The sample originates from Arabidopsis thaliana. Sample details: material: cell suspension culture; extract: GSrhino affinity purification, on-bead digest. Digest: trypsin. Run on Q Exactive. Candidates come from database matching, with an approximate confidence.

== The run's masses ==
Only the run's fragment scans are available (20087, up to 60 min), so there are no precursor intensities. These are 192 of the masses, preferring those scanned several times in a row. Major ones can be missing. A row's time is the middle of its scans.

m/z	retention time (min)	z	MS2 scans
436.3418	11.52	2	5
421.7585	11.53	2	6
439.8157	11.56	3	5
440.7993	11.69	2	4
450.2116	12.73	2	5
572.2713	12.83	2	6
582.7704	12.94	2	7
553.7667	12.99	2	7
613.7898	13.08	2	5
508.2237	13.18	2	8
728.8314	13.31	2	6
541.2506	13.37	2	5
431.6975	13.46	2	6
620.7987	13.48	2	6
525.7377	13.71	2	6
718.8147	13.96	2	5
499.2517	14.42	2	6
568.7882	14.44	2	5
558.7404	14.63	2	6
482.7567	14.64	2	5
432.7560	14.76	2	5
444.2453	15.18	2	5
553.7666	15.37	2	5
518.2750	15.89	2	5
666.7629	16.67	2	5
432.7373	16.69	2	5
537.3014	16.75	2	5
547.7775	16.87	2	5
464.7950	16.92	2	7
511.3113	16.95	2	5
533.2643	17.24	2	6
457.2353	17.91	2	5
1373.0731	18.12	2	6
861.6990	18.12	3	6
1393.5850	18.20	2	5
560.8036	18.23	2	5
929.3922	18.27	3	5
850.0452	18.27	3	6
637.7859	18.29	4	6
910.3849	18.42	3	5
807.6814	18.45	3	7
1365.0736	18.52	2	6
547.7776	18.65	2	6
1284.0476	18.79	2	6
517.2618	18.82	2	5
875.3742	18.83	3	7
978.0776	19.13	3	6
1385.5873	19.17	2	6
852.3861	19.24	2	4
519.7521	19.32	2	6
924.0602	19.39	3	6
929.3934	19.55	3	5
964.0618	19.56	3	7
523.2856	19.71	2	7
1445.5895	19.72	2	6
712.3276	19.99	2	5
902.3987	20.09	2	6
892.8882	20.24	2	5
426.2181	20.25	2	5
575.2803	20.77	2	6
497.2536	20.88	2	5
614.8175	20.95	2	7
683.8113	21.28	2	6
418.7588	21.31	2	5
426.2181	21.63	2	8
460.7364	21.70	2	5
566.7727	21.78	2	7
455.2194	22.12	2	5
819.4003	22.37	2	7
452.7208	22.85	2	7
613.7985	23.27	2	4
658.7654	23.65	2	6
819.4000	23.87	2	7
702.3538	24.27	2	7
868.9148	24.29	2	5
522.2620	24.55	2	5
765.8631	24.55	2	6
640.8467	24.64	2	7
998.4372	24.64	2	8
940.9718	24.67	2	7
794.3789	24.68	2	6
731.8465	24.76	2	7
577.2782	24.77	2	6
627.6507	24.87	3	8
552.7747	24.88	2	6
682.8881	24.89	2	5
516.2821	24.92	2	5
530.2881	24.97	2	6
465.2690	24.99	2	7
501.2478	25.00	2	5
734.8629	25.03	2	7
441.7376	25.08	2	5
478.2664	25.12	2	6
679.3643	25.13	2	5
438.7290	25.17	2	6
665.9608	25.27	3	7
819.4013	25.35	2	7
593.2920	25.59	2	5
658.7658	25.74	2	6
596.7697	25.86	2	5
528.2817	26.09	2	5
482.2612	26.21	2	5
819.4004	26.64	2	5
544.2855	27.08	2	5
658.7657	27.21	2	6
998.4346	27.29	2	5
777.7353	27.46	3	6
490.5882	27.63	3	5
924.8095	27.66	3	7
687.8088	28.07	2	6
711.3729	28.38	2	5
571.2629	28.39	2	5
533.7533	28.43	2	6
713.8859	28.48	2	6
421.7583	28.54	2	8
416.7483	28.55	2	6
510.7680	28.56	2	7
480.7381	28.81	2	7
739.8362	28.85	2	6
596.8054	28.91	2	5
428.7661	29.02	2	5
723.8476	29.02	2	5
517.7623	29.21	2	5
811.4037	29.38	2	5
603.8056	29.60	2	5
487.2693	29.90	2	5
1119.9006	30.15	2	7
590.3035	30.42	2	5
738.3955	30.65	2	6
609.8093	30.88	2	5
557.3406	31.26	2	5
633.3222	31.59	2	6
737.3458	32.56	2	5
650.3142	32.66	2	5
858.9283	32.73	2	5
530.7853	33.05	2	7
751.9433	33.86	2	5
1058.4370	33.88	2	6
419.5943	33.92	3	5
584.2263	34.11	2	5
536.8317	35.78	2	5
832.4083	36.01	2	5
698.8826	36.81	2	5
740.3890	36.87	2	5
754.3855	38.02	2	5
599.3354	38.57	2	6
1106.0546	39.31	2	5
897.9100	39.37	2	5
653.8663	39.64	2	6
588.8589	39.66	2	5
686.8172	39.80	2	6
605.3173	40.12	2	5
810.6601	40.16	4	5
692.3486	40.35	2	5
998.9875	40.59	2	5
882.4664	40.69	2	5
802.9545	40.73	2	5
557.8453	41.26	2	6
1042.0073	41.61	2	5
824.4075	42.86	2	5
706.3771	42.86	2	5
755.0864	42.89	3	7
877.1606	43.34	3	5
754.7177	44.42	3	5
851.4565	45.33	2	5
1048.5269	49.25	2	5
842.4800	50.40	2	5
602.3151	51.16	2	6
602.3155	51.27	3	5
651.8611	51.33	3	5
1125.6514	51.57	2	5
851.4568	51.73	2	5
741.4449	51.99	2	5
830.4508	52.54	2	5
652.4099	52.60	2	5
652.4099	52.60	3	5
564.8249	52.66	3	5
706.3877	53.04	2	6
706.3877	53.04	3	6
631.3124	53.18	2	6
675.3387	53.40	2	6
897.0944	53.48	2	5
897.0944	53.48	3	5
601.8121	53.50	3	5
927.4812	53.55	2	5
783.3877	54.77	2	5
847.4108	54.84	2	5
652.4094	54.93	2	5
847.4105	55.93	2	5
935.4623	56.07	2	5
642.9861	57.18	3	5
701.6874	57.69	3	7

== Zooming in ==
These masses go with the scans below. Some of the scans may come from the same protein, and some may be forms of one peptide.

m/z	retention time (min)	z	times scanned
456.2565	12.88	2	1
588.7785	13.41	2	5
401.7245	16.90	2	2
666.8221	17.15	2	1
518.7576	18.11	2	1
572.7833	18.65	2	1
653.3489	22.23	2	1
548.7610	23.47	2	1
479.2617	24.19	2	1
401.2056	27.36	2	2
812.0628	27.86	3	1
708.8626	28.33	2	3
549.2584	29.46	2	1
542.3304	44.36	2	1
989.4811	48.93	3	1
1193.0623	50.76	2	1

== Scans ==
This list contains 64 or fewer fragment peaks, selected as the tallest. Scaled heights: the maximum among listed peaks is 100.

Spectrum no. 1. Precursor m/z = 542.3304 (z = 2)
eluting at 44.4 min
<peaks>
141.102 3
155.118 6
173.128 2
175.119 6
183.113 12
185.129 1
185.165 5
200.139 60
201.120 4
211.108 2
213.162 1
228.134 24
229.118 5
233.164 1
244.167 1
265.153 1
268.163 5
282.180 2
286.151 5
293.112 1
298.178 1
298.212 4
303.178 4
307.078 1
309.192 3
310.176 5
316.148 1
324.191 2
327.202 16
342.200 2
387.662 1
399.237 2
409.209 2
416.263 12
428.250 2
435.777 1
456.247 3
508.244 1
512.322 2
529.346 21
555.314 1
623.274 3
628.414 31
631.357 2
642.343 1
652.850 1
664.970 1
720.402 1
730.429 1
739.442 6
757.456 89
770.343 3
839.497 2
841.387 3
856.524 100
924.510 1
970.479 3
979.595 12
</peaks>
Candidate sequences:
- NLVEVLLQR: 0.99
From: Polynucleotide 5'-hydroxyl-kinase NOL9 (At5g11010, Q8VYP6)
What each peak is: [(175.119, "y1"), (185.165, "internal-LV-CO"), (200.139, "a2"), (211.108, "b2-NH3"), (213.162, "internal-LV"), (228.134, "b2"), (229.118, "internal-VE"), (286.151, "y2-NH3"), (303.178, "y2"), (309.192, "b3-H2O"), (310.176, "b3-NH3"), (324.191, "internal-LVE-H2O"), (327.202, "b3"), (342.200, "internal-LVE"), (399.237, "y3-NH3"), (416.263, "y3"), (428.250, "a4"), (456.247, "b4"), (512.322, "y4-NH3"), (529.346, "y4"), (555.314, "b5"), (628.414, "y5"), (739.442, "y6-H2O"), (757.456, "y6"), (839.497, "y7-NH3"), (856.524, "y7")]

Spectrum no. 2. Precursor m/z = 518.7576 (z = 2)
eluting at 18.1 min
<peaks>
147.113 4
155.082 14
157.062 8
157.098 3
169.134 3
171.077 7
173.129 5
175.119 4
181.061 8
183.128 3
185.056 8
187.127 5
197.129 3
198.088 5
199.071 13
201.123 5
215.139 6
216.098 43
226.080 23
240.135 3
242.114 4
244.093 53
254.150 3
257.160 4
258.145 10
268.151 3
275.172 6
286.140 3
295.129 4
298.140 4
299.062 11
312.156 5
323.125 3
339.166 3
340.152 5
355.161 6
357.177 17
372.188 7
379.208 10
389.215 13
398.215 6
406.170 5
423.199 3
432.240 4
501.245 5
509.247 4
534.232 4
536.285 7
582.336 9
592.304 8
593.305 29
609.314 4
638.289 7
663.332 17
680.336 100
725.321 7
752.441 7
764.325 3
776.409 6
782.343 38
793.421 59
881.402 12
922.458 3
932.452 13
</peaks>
Candidate sequences:
- NEISGFNQK: 0.99
From: F2J6.11 protein (F2J6.11, Q9MA70)
What each peak is: [(147.113, "y1"), (173.129, "internal-IS-CO"), (201.123, "internal-IS"), (216.098, "a2"), (226.080, "b2-H2O"), (244.093, "b2"), (257.160, "y2-H2O"), (258.145, "y2-NH3"), (275.172, "y2"), (339.166, "b3-H2O"), (340.152, "b3-NH3"), (357.177, "b3"), (372.188, "y3-NH3"), (389.215, "y3"), (406.170, "internal-SGFN"), (536.285, "y4"), (593.305, "y5"), (680.336, "y6"), (793.421, "y7"), (922.458, "y8")]
Likely interfering peptide: GVEAVAIHGGK, charge 2, m/z 519.29; its peaks: b2 157.098, b3 286.140, y4 398.215, y6 582.336, y8 752.441

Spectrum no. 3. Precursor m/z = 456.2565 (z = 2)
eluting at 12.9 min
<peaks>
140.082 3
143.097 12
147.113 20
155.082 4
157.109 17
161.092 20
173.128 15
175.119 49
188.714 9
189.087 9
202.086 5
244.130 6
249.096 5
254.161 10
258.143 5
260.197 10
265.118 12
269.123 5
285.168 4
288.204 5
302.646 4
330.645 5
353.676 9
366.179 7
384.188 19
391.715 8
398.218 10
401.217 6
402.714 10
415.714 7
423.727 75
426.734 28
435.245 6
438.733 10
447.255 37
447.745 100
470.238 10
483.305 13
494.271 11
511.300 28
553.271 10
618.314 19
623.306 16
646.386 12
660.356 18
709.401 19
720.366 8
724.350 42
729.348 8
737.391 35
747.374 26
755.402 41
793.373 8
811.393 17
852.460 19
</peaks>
Candidate sequences:
- RKEPEPR: 0.30
From: Uncharacterized protein AT4g24200 (T22A6.30, Q9STX4), if the peptide is right
What each peak is: [(157.109, "y1-H2O"), (175.119, "y1"), (254.161, "y2-H2O"), (384.188, "y3-NH3"), (401.217, "y3"), (447.255, "prec-H2O²⁺"), (447.745, "prec-NH3²⁺"), (483.305, "a4"), (494.271, "b4-NH3"), (511.300, "b4"), (623.306, "b5-NH3"), (709.401, "a6"), (720.366, "b6-NH3"), (737.391, "b6"), (755.402, "y6")]

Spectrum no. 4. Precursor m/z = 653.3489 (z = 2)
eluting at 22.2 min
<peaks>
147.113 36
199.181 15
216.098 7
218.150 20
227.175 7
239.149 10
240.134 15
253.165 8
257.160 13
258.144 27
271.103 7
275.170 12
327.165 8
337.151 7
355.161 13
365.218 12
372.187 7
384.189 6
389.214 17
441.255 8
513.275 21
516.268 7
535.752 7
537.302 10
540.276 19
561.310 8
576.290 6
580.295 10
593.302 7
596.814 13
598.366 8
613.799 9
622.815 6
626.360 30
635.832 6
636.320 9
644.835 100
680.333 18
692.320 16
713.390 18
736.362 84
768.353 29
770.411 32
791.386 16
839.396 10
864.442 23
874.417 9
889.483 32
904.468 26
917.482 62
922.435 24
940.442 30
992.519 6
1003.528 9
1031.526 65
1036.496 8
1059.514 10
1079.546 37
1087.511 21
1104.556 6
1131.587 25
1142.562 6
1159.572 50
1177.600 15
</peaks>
Relative to scan 2, the neutral mass is about 269.18 Da heavier. Recurring here: scan 2's y1, y2, y3, y5 and y6. Moved by the same mass: that scan's b2 to 513.275 (b4 here), b3 to 626.360 (b5 here).
Candidate sequences:
- LRNEISGFNQK: 0.99
From: F2J6.11 protein (F2J6.11, Q9MA70)
What each peak is: [(147.113, "y1"), (253.165, "b2-NH3"), (257.160, "y2-H2O"), (258.144, "y2-NH3"), (275.170, "y2"), (372.187, "y3-NH3"), (389.214, "y3"), (513.275, "b4"), (516.268, "b9²⁺"), (580.295, "b10²⁺"), (593.302, "y5"), (596.814, "y10²⁺"), (598.366, "a5"), (626.360, "b5"), (644.835, "prec-NH3²⁺"), (680.333, "y6"), (713.390, "b6"), (770.411, "b7"), (889.483, "a8"), (917.482, "b8"), (1003.528, "a9"), (1031.526, "b9"), (1036.496, "y9"), (1131.587, "a10"), (1142.562, "b10-NH3"), (1159.572, "b10")]
Likely interfering peptide: GNLRPDDATFAK, charge 2, m/z 652.83; its peaks: y2 218.150, y3 365.218, b4 441.255, y5 537.302, b8 839.396, b9 940.442, b10 1087.511

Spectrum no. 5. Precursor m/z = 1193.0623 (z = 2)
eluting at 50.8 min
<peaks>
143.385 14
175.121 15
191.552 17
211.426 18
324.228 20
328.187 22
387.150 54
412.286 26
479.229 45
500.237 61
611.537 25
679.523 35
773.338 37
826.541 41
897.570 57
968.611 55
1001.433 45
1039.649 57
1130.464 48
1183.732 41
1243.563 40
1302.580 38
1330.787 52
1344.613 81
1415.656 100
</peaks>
Candidate sequences:
- GDDVIVELEATLEDLYMGGSMK: 0.90
From: DnaJ protein ERDJ3B (ERDJ3B, Q9LZK5)
What each peak is: [(328.187, "internal-DVI"), (387.150, "b4"), (479.229, "y5"), (500.237, "b5"), (773.338, "y7"), (1001.433, "y9"), (1130.464, "y10"), (1243.563, "y11"), (1344.613, "y12"), (1415.656, "y13")]

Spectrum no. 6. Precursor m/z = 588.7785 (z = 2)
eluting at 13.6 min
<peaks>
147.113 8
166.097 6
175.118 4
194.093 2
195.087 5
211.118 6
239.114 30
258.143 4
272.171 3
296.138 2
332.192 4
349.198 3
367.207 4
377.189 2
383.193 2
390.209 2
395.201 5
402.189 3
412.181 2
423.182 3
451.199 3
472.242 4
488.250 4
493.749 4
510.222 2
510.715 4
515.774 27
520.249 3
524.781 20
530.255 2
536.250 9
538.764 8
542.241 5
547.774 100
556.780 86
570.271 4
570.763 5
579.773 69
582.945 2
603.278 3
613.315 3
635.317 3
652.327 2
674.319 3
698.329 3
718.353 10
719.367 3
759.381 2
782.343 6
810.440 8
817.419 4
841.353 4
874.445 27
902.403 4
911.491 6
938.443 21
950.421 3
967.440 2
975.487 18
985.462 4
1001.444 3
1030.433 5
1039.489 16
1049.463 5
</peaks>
Candidate sequences:
- HTGVM(+15.99)VGM(+15.99)GQK: 0.99
From: Actin-7 (ACT7, P53492) (or a close relative)
What each peak is: [(147.113, "y1"), (211.118, "a2"), (239.114, "b2"), (258.143, "y2-NH3"), (296.138, "b3"), (332.192, "y3"), (367.207, "a4"), (377.189, "b4-H2O"), (395.201, "b4"), (423.182, "b8²⁺"), (488.250, "y10-CH4SO²⁺"), (520.249, "y10²⁺"), (536.250, "y5"), (542.241, "b5"), (556.780, "prec-CH4SO²⁺"), (579.773, "prec-H2O²⁺"), (635.317, "y6"), (698.329, "b7"), (718.353, "y7-CH4SO"), (782.343, "y7"), (817.419, "y8-CH4SO"), (874.445, "y9-CH4SO"), (902.403, "b9"), (938.443, "y9"), (975.487, "y10-CH4SO"), (1030.433, "b10"), (1039.489, "y10")]

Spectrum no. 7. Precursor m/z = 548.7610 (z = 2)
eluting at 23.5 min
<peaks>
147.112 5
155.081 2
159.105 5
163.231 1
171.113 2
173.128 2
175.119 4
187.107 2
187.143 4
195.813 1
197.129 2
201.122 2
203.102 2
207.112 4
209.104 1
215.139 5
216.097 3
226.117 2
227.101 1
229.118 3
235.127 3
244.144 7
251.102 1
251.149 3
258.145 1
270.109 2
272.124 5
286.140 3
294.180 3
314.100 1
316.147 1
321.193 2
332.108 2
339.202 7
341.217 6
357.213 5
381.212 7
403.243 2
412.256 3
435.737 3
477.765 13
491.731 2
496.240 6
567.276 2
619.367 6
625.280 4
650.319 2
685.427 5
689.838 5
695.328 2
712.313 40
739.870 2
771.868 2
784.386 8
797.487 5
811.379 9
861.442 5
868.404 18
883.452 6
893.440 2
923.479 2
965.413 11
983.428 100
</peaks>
Candidate sequences:
- IN(+0.98)GVSEDSFK: 0.99
From: F2J6.11 protein (F2J6.11, Q9MA70)
What each peak is: [(147.112, "y1"), (187.107, "internal-VS"), (201.122, "a2"), (229.118, "b2"), (258.145, "a3"), (272.124, "internal-N(+0.98)GV"), (286.140, "b3"), (294.180, "y2"), (314.100, "internal-SED-H2O"), (316.147, "internal-VSE"), (332.108, "internal-SED"), (381.212, "y3"), (496.240, "y4"), (625.280, "y5"), (712.313, "y6"), (811.379, "y7"), (868.404, "y8"), (965.413, "y9-H2O"), (983.428, "y9")]

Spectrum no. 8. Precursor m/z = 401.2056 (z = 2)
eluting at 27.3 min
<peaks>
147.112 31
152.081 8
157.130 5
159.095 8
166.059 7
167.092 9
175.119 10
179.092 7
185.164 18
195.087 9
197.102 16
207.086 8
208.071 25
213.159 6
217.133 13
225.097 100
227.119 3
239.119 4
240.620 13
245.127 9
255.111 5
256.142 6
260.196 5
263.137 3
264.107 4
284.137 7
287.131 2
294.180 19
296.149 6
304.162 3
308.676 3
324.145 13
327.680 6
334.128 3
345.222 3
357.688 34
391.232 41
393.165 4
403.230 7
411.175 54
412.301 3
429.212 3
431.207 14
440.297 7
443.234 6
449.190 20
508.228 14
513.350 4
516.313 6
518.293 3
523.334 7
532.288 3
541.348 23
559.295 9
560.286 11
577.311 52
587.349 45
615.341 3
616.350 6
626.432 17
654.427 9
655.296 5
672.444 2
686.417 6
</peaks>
Candidate sequences: none found

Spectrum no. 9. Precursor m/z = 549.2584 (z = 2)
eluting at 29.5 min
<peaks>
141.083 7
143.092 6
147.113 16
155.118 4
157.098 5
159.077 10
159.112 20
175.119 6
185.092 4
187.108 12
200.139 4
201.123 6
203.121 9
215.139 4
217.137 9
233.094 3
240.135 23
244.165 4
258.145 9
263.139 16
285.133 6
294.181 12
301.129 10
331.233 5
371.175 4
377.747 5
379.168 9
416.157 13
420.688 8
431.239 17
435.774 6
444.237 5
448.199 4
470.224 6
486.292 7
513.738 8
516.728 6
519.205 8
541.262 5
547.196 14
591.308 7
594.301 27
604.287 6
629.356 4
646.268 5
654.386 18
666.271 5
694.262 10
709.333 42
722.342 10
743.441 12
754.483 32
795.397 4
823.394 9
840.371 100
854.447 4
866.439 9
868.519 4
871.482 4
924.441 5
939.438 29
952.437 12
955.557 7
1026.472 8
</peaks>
Candidate sequences:
- ASVMDYHFK: 0.99
From: Expressed protein (At2g36930, Q9SJL4)
What each peak is: [(147.113, "y1"), (159.077, "b2"), (159.112, "internal-SV-CO"), (187.108, "internal-SV"), (240.135, "b3-H2O"), (258.145, "b3"), (285.133, "internal-HF"), (294.181, "y2"), (301.129, "internal-YH"), (371.175, "b4-H2O"), (416.157, "internal-DYH"), (420.688, "y6²⁺"), (431.239, "y3"), (448.199, "internal-YHF"), (470.224, "y7²⁺"), (513.738, "y8²⁺"), (547.196, "internal-MDYH"), (594.301, "y4"), (709.333, "y5"), (840.371, "y6"), (939.438, "y7"), (1026.472, "y8")]

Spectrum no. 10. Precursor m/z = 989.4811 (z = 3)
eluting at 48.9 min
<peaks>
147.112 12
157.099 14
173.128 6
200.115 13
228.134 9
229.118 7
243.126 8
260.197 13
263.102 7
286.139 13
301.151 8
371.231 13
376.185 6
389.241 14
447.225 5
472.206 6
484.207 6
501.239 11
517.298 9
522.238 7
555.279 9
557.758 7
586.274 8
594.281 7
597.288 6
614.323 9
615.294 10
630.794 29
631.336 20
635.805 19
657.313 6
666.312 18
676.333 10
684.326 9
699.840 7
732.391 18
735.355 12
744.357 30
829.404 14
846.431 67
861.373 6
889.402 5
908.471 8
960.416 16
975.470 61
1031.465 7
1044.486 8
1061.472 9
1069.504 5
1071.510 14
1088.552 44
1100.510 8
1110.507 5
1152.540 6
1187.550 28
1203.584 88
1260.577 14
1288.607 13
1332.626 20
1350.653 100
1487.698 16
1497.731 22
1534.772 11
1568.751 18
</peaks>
Candidate sequences:
- GVELSELDEQVAQAFFDLENTNQELK: 0.99
From: Small ribosomal subunit protein eS7z (RPS7A, Q9C514)
What each peak is: [(147.112, "y1"), (157.099, "b2"), (228.134, "internal-QV"), (229.118, "internal-VE"), (260.197, "y2"), (263.102, "internal-FD"), (286.139, "b3"), (371.231, "y3-H2O"), (376.185, "internal-FDL"), (389.241, "y3"), (472.206, "internal-DEQV"), (517.298, "y4"), (597.288, "b6-H2O"), (614.323, "y5-NH3"), (615.294, "b6"), (631.336, "y5"), (732.391, "y6"), (829.404, "y7-NH3"), (846.431, "y7"), (975.470, "y8"), (1071.510, "y9-NH3"), (1088.552, "y9"), (1100.510, "b10"), (1203.584, "y10"), (1332.626, "y11-H2O"), (1350.653, "y11"), (1497.731, "y12"), (1568.751, "y13")]

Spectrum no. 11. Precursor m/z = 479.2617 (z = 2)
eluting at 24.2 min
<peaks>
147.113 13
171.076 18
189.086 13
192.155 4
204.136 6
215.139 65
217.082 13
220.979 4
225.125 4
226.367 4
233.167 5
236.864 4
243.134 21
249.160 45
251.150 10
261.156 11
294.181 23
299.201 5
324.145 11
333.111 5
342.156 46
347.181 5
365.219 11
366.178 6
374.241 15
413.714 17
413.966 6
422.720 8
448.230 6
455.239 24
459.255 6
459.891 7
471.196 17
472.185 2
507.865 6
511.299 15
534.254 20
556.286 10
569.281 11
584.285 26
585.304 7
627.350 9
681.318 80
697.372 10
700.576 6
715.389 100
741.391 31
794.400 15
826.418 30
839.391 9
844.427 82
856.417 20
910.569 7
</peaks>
Candidate sequences:
- IEGFHINK: 0.99
From: Serine-threonine kinase receptor-associated protein (At1g52730, Q9SSS7)
What each peak is: [(147.113, "y1"), (215.139, "a2"), (225.125, "b2-H2O"), (243.134, "b2"), (251.150, "internal-HI"), (261.156, "y2"), (342.156, "internal-GFH"), (374.241, "y3"), (413.714, "y7-H2O²⁺"), (422.720, "y7²⁺"), (455.239, "internal-GFHI"), (471.196, "internal-EGFH"), (511.299, "y4"), (556.286, "a5"), (584.285, "b5"), (697.372, "b6"), (715.389, "y6"), (826.418, "y7-H2O"), (844.427, "y7")]

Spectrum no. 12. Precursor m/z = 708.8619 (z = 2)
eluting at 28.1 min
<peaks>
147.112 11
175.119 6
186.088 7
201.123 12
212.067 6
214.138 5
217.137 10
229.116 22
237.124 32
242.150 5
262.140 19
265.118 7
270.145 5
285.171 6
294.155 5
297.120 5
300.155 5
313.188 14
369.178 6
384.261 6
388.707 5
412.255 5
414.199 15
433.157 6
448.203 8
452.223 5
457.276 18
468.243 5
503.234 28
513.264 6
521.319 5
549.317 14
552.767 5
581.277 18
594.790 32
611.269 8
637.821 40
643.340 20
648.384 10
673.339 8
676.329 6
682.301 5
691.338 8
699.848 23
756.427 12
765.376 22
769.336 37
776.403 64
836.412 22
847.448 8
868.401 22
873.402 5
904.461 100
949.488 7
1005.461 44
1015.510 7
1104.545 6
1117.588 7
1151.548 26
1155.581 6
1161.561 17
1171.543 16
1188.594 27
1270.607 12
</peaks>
Candidate sequences:
- AALGVHVSAYGEDK: 0.99
From: Asparagine synthetase [glutamine-hydrolyzing] 3 (ASN3, Q9LFU1)
What each peak is: [(147.112, "y1"), (242.150, "internal-ALG"), (262.140, "y2"), (294.155, "internal-GVH"), (313.188, "b4"), (384.261, "a5"), (412.255, "b5"), (448.203, "y4"), (503.234, "y9²⁺"), (521.319, "a6"), (549.317, "b6"), (552.767, "y10²⁺"), (581.277, "y11²⁺"), (611.269, "y5"), (637.821, "y12²⁺"), (648.384, "b7"), (673.339, "y13²⁺"), (682.301, "y6"), (699.848, "prec-H2O²⁺"), (769.336, "y7"), (868.401, "y8"), (1005.461, "y9"), (1104.545, "y10"), (1155.581, "b12"), (1161.561, "y11"), (1270.607, "b13")]

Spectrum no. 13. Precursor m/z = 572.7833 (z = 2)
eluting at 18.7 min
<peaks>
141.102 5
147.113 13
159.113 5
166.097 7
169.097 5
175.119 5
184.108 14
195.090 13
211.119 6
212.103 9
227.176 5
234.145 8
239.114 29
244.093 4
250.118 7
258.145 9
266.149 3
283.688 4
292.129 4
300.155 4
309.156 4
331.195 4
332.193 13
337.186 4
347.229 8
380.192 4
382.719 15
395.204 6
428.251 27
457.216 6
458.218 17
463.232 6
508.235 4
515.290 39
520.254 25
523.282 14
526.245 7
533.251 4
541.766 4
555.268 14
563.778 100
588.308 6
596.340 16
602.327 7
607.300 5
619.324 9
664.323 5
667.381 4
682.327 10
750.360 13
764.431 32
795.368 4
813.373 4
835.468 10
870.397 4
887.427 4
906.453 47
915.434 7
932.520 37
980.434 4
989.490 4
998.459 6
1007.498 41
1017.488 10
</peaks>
Relative to scan 6, the neutral mass is about 31.99 Da lighter. Shared peaks include that scan's b2, b4, y1 and y3. Shifted by that mass: scan 6's b9 to 870.397, b10 to 998.459, y7 to 750.360, y9 to 906.453, y10 to 1007.498.
Candidate sequences:
- HTGVMVGMGQK: 0.99
From: Actin-7 (ACT7, P53492) (or a close relative)
What each peak is: [(147.113, "y1"), (211.119, "a2"), (239.114, "b2"), (258.145, "y2-NH3"), (332.193, "y3"), (395.204, "b4"), (463.232, "y4"), (508.235, "b5-H2O"), (520.254, "y5"), (526.245, "b5"), (563.778, "prec-H2O²⁺"), (607.300, "b6-H2O"), (619.324, "y6"), (664.323, "b7-H2O"), (682.327, "b7"), (750.360, "y7"), (795.368, "b8-H2O"), (813.373, "b8"), (870.397, "b9"), (906.453, "y9"), (980.434, "b10-H2O"), (989.490, "y10-H2O"), (998.459, "b10"), (1007.498, "y10")]

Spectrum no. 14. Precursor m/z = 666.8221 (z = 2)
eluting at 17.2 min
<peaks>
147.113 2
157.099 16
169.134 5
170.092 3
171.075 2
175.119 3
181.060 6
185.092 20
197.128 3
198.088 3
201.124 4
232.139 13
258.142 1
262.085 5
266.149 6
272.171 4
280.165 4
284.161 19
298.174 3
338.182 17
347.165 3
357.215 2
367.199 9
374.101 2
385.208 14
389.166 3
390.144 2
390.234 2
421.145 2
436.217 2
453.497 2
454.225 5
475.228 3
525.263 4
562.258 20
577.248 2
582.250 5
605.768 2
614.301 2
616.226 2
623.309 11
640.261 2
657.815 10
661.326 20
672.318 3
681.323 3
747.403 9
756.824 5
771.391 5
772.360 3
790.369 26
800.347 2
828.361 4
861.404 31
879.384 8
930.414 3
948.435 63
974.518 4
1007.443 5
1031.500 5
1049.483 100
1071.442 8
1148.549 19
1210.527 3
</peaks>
Candidate sequences:
- SPVTSAEVSQDGR: 0.99
From: Serine-threonine kinase receptor-associated protein (At1g52730, Q9SSS7)
What each peak is: [(157.099, "a2"), (169.134, "internal-PV-CO"), (175.119, "y1"), (185.092, "b2"), (197.128, "internal-PV"), (201.124, "internal-VT"), (232.139, "y2"), (266.149, "b3-H2O"), (280.165, "internal-PVT-H2O"), (284.161, "b3"), (298.174, "internal-PVT"), (347.165, "y3"), (357.215, "a4"), (367.199, "b4-H2O"), (385.208, "b4"), (389.166, "internal-TSAE"), (454.225, "b5-H2O"), (475.228, "y4"), (525.263, "b6-H2O"), (562.258, "y5"), (614.301, "y12-H2O²⁺"), (623.309, "y12²⁺"), (657.815, "prec-H2O²⁺"), (661.326, "y6"), (672.318, "b7"), (771.391, "b8"), (772.360, "y7-H2O"), (790.369, "y7"), (861.404, "y8"), (948.435, "y9"), (1049.483, "y10"), (1148.549, "y11")]
Likely interfering peptide: NM(+15.99)QDM(+15.99)VEDYR, charge 2, m/z 666.76; its peaks: b2 262.085, y2 338.182, b3 390.144, y4 582.250, y5 681.323, y8 1071.442

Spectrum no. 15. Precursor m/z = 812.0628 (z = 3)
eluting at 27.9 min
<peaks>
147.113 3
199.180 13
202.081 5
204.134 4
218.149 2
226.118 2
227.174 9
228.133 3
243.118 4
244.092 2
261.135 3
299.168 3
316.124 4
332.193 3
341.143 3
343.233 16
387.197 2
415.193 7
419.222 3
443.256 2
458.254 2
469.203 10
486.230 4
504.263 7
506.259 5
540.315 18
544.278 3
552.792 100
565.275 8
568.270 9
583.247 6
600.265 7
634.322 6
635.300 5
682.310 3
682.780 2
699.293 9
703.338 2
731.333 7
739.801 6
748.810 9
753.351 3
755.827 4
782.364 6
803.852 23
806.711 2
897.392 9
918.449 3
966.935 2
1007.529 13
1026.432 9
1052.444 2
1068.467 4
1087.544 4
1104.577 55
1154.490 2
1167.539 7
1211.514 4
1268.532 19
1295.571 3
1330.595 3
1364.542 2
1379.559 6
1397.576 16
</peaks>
Candidate sequences:
- SNNVANPQDQVYPPQNQPPQAK: 0.99
From: F2J6.11 protein (F2J6.11, Q9MA70)
What each peak is: [(147.113, "y1"), (202.081, "b2"), (218.149, "y2"), (226.118, "internal-PQ"), (228.133, "internal-QV"), (244.092, "internal-QD"), (316.124, "b3"), (341.143, "internal-PQD"), (387.197, "a4"), (415.193, "b4"), (443.256, "y4"), (469.203, "b5-NH3"), (486.230, "b5"), (504.263, "y9²⁺"), (540.315, "y5"), (544.278, "y10-NH3²⁺"), (552.792, "y10²⁺"), (565.275, "internal-PPQNQ"), (568.270, "internal-PQDQV"), (583.247, "b6-NH3"), (600.265, "b6"), (634.322, "y11²⁺"), (731.333, "internal-PQDQVY"), (1007.529, "y9"), (1068.467, "b10"), (1087.544, "y10-NH3"), (1104.577, "y10"), (1167.539, "b11"), (1330.595, "b12")]

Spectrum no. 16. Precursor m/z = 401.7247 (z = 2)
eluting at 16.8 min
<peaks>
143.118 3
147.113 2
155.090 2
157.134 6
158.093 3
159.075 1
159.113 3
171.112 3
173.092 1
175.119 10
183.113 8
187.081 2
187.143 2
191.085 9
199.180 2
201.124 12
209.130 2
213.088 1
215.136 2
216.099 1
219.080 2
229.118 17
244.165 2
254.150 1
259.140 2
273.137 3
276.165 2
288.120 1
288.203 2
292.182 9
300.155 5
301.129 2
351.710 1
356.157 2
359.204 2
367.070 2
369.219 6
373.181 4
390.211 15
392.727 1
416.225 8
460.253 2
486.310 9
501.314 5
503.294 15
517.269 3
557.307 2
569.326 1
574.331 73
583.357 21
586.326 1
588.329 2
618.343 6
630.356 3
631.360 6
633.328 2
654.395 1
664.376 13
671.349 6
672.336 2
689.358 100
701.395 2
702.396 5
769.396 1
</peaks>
Candidate sequences:
- IDALNTR: 0.99
From: F2J6.11 protein (F2J6.11, Q9MA70)
What each peak is: [(158.093, "y1-NH3"), (175.119, "y1"), (201.124, "a2"), (216.099, "internal-NT"), (229.118, "b2"), (259.140, "y2-NH3"), (276.165, "y2"), (300.155, "b3"), (373.181, "y3-NH3"), (390.211, "y3"), (503.294, "y4"), (557.307, "y5-NH3"), (574.331, "y5"), (671.349, "y6-H2O"), (672.336, "y6-NH3"), (689.358, "y6")]

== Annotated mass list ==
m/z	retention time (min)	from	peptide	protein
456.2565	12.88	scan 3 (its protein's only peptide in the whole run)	RKEPEPR (only a guess)	T22A6.30, if the peptide is right (rests on one peptide)
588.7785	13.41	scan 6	HTGVM(+15.99)VGM(+15.99)GQK	ACT7 (or a close relative)
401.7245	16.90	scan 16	IDALNTR	F2J6.11
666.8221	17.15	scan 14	SPVTSAEVSQDGR	Serine-threonine kinase receptor-associated protein (Q9SSS7)
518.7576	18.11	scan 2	NEISGFNQK	F2J6.11
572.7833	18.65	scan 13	HTGVMVGMGQK	ACT7 (or a close relative)
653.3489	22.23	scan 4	LRNEISGFNQK	F2J6.11
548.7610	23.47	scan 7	IN(+0.98)GVSEDSFK	F2J6.11
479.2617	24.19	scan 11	IEGFHINK	Serine-threonine kinase receptor-associated protein (Q9SSS7)
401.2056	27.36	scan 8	not assigned	-
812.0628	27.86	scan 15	SNNVANPQDQVYPPQNQPPQAK	F2J6.11
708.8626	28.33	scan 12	AALGVHVSAYGEDK	ASN3
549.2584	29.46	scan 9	ASVMDYHFK	Expressed protein (Q9SJL4)
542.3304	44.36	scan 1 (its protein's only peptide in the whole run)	NLVEVLLQR	At5g11010 (rests on one peptide)
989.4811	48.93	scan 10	GVELSELDEQVAQAFFDLENTNQELK	RPS7A
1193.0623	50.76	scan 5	GDDVIVELEATLEDLYMGGSMK	ERDJ3B

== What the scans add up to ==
- Scans 2, 4, 7, 15 and 16: 5 peptides of F2J6.11 protein (F2J6.11, Q9MA70). These scans cover residues 114-123, 170-180, 317-338 and 412-418 of its 823 residues.
- Scans 11 and 14: 2 peptides of Serine-threonine kinase receptor-associated protein (At1g52730, Q9SSS7). These scans cover residues 188-200 and 325-332 of its 343 residues.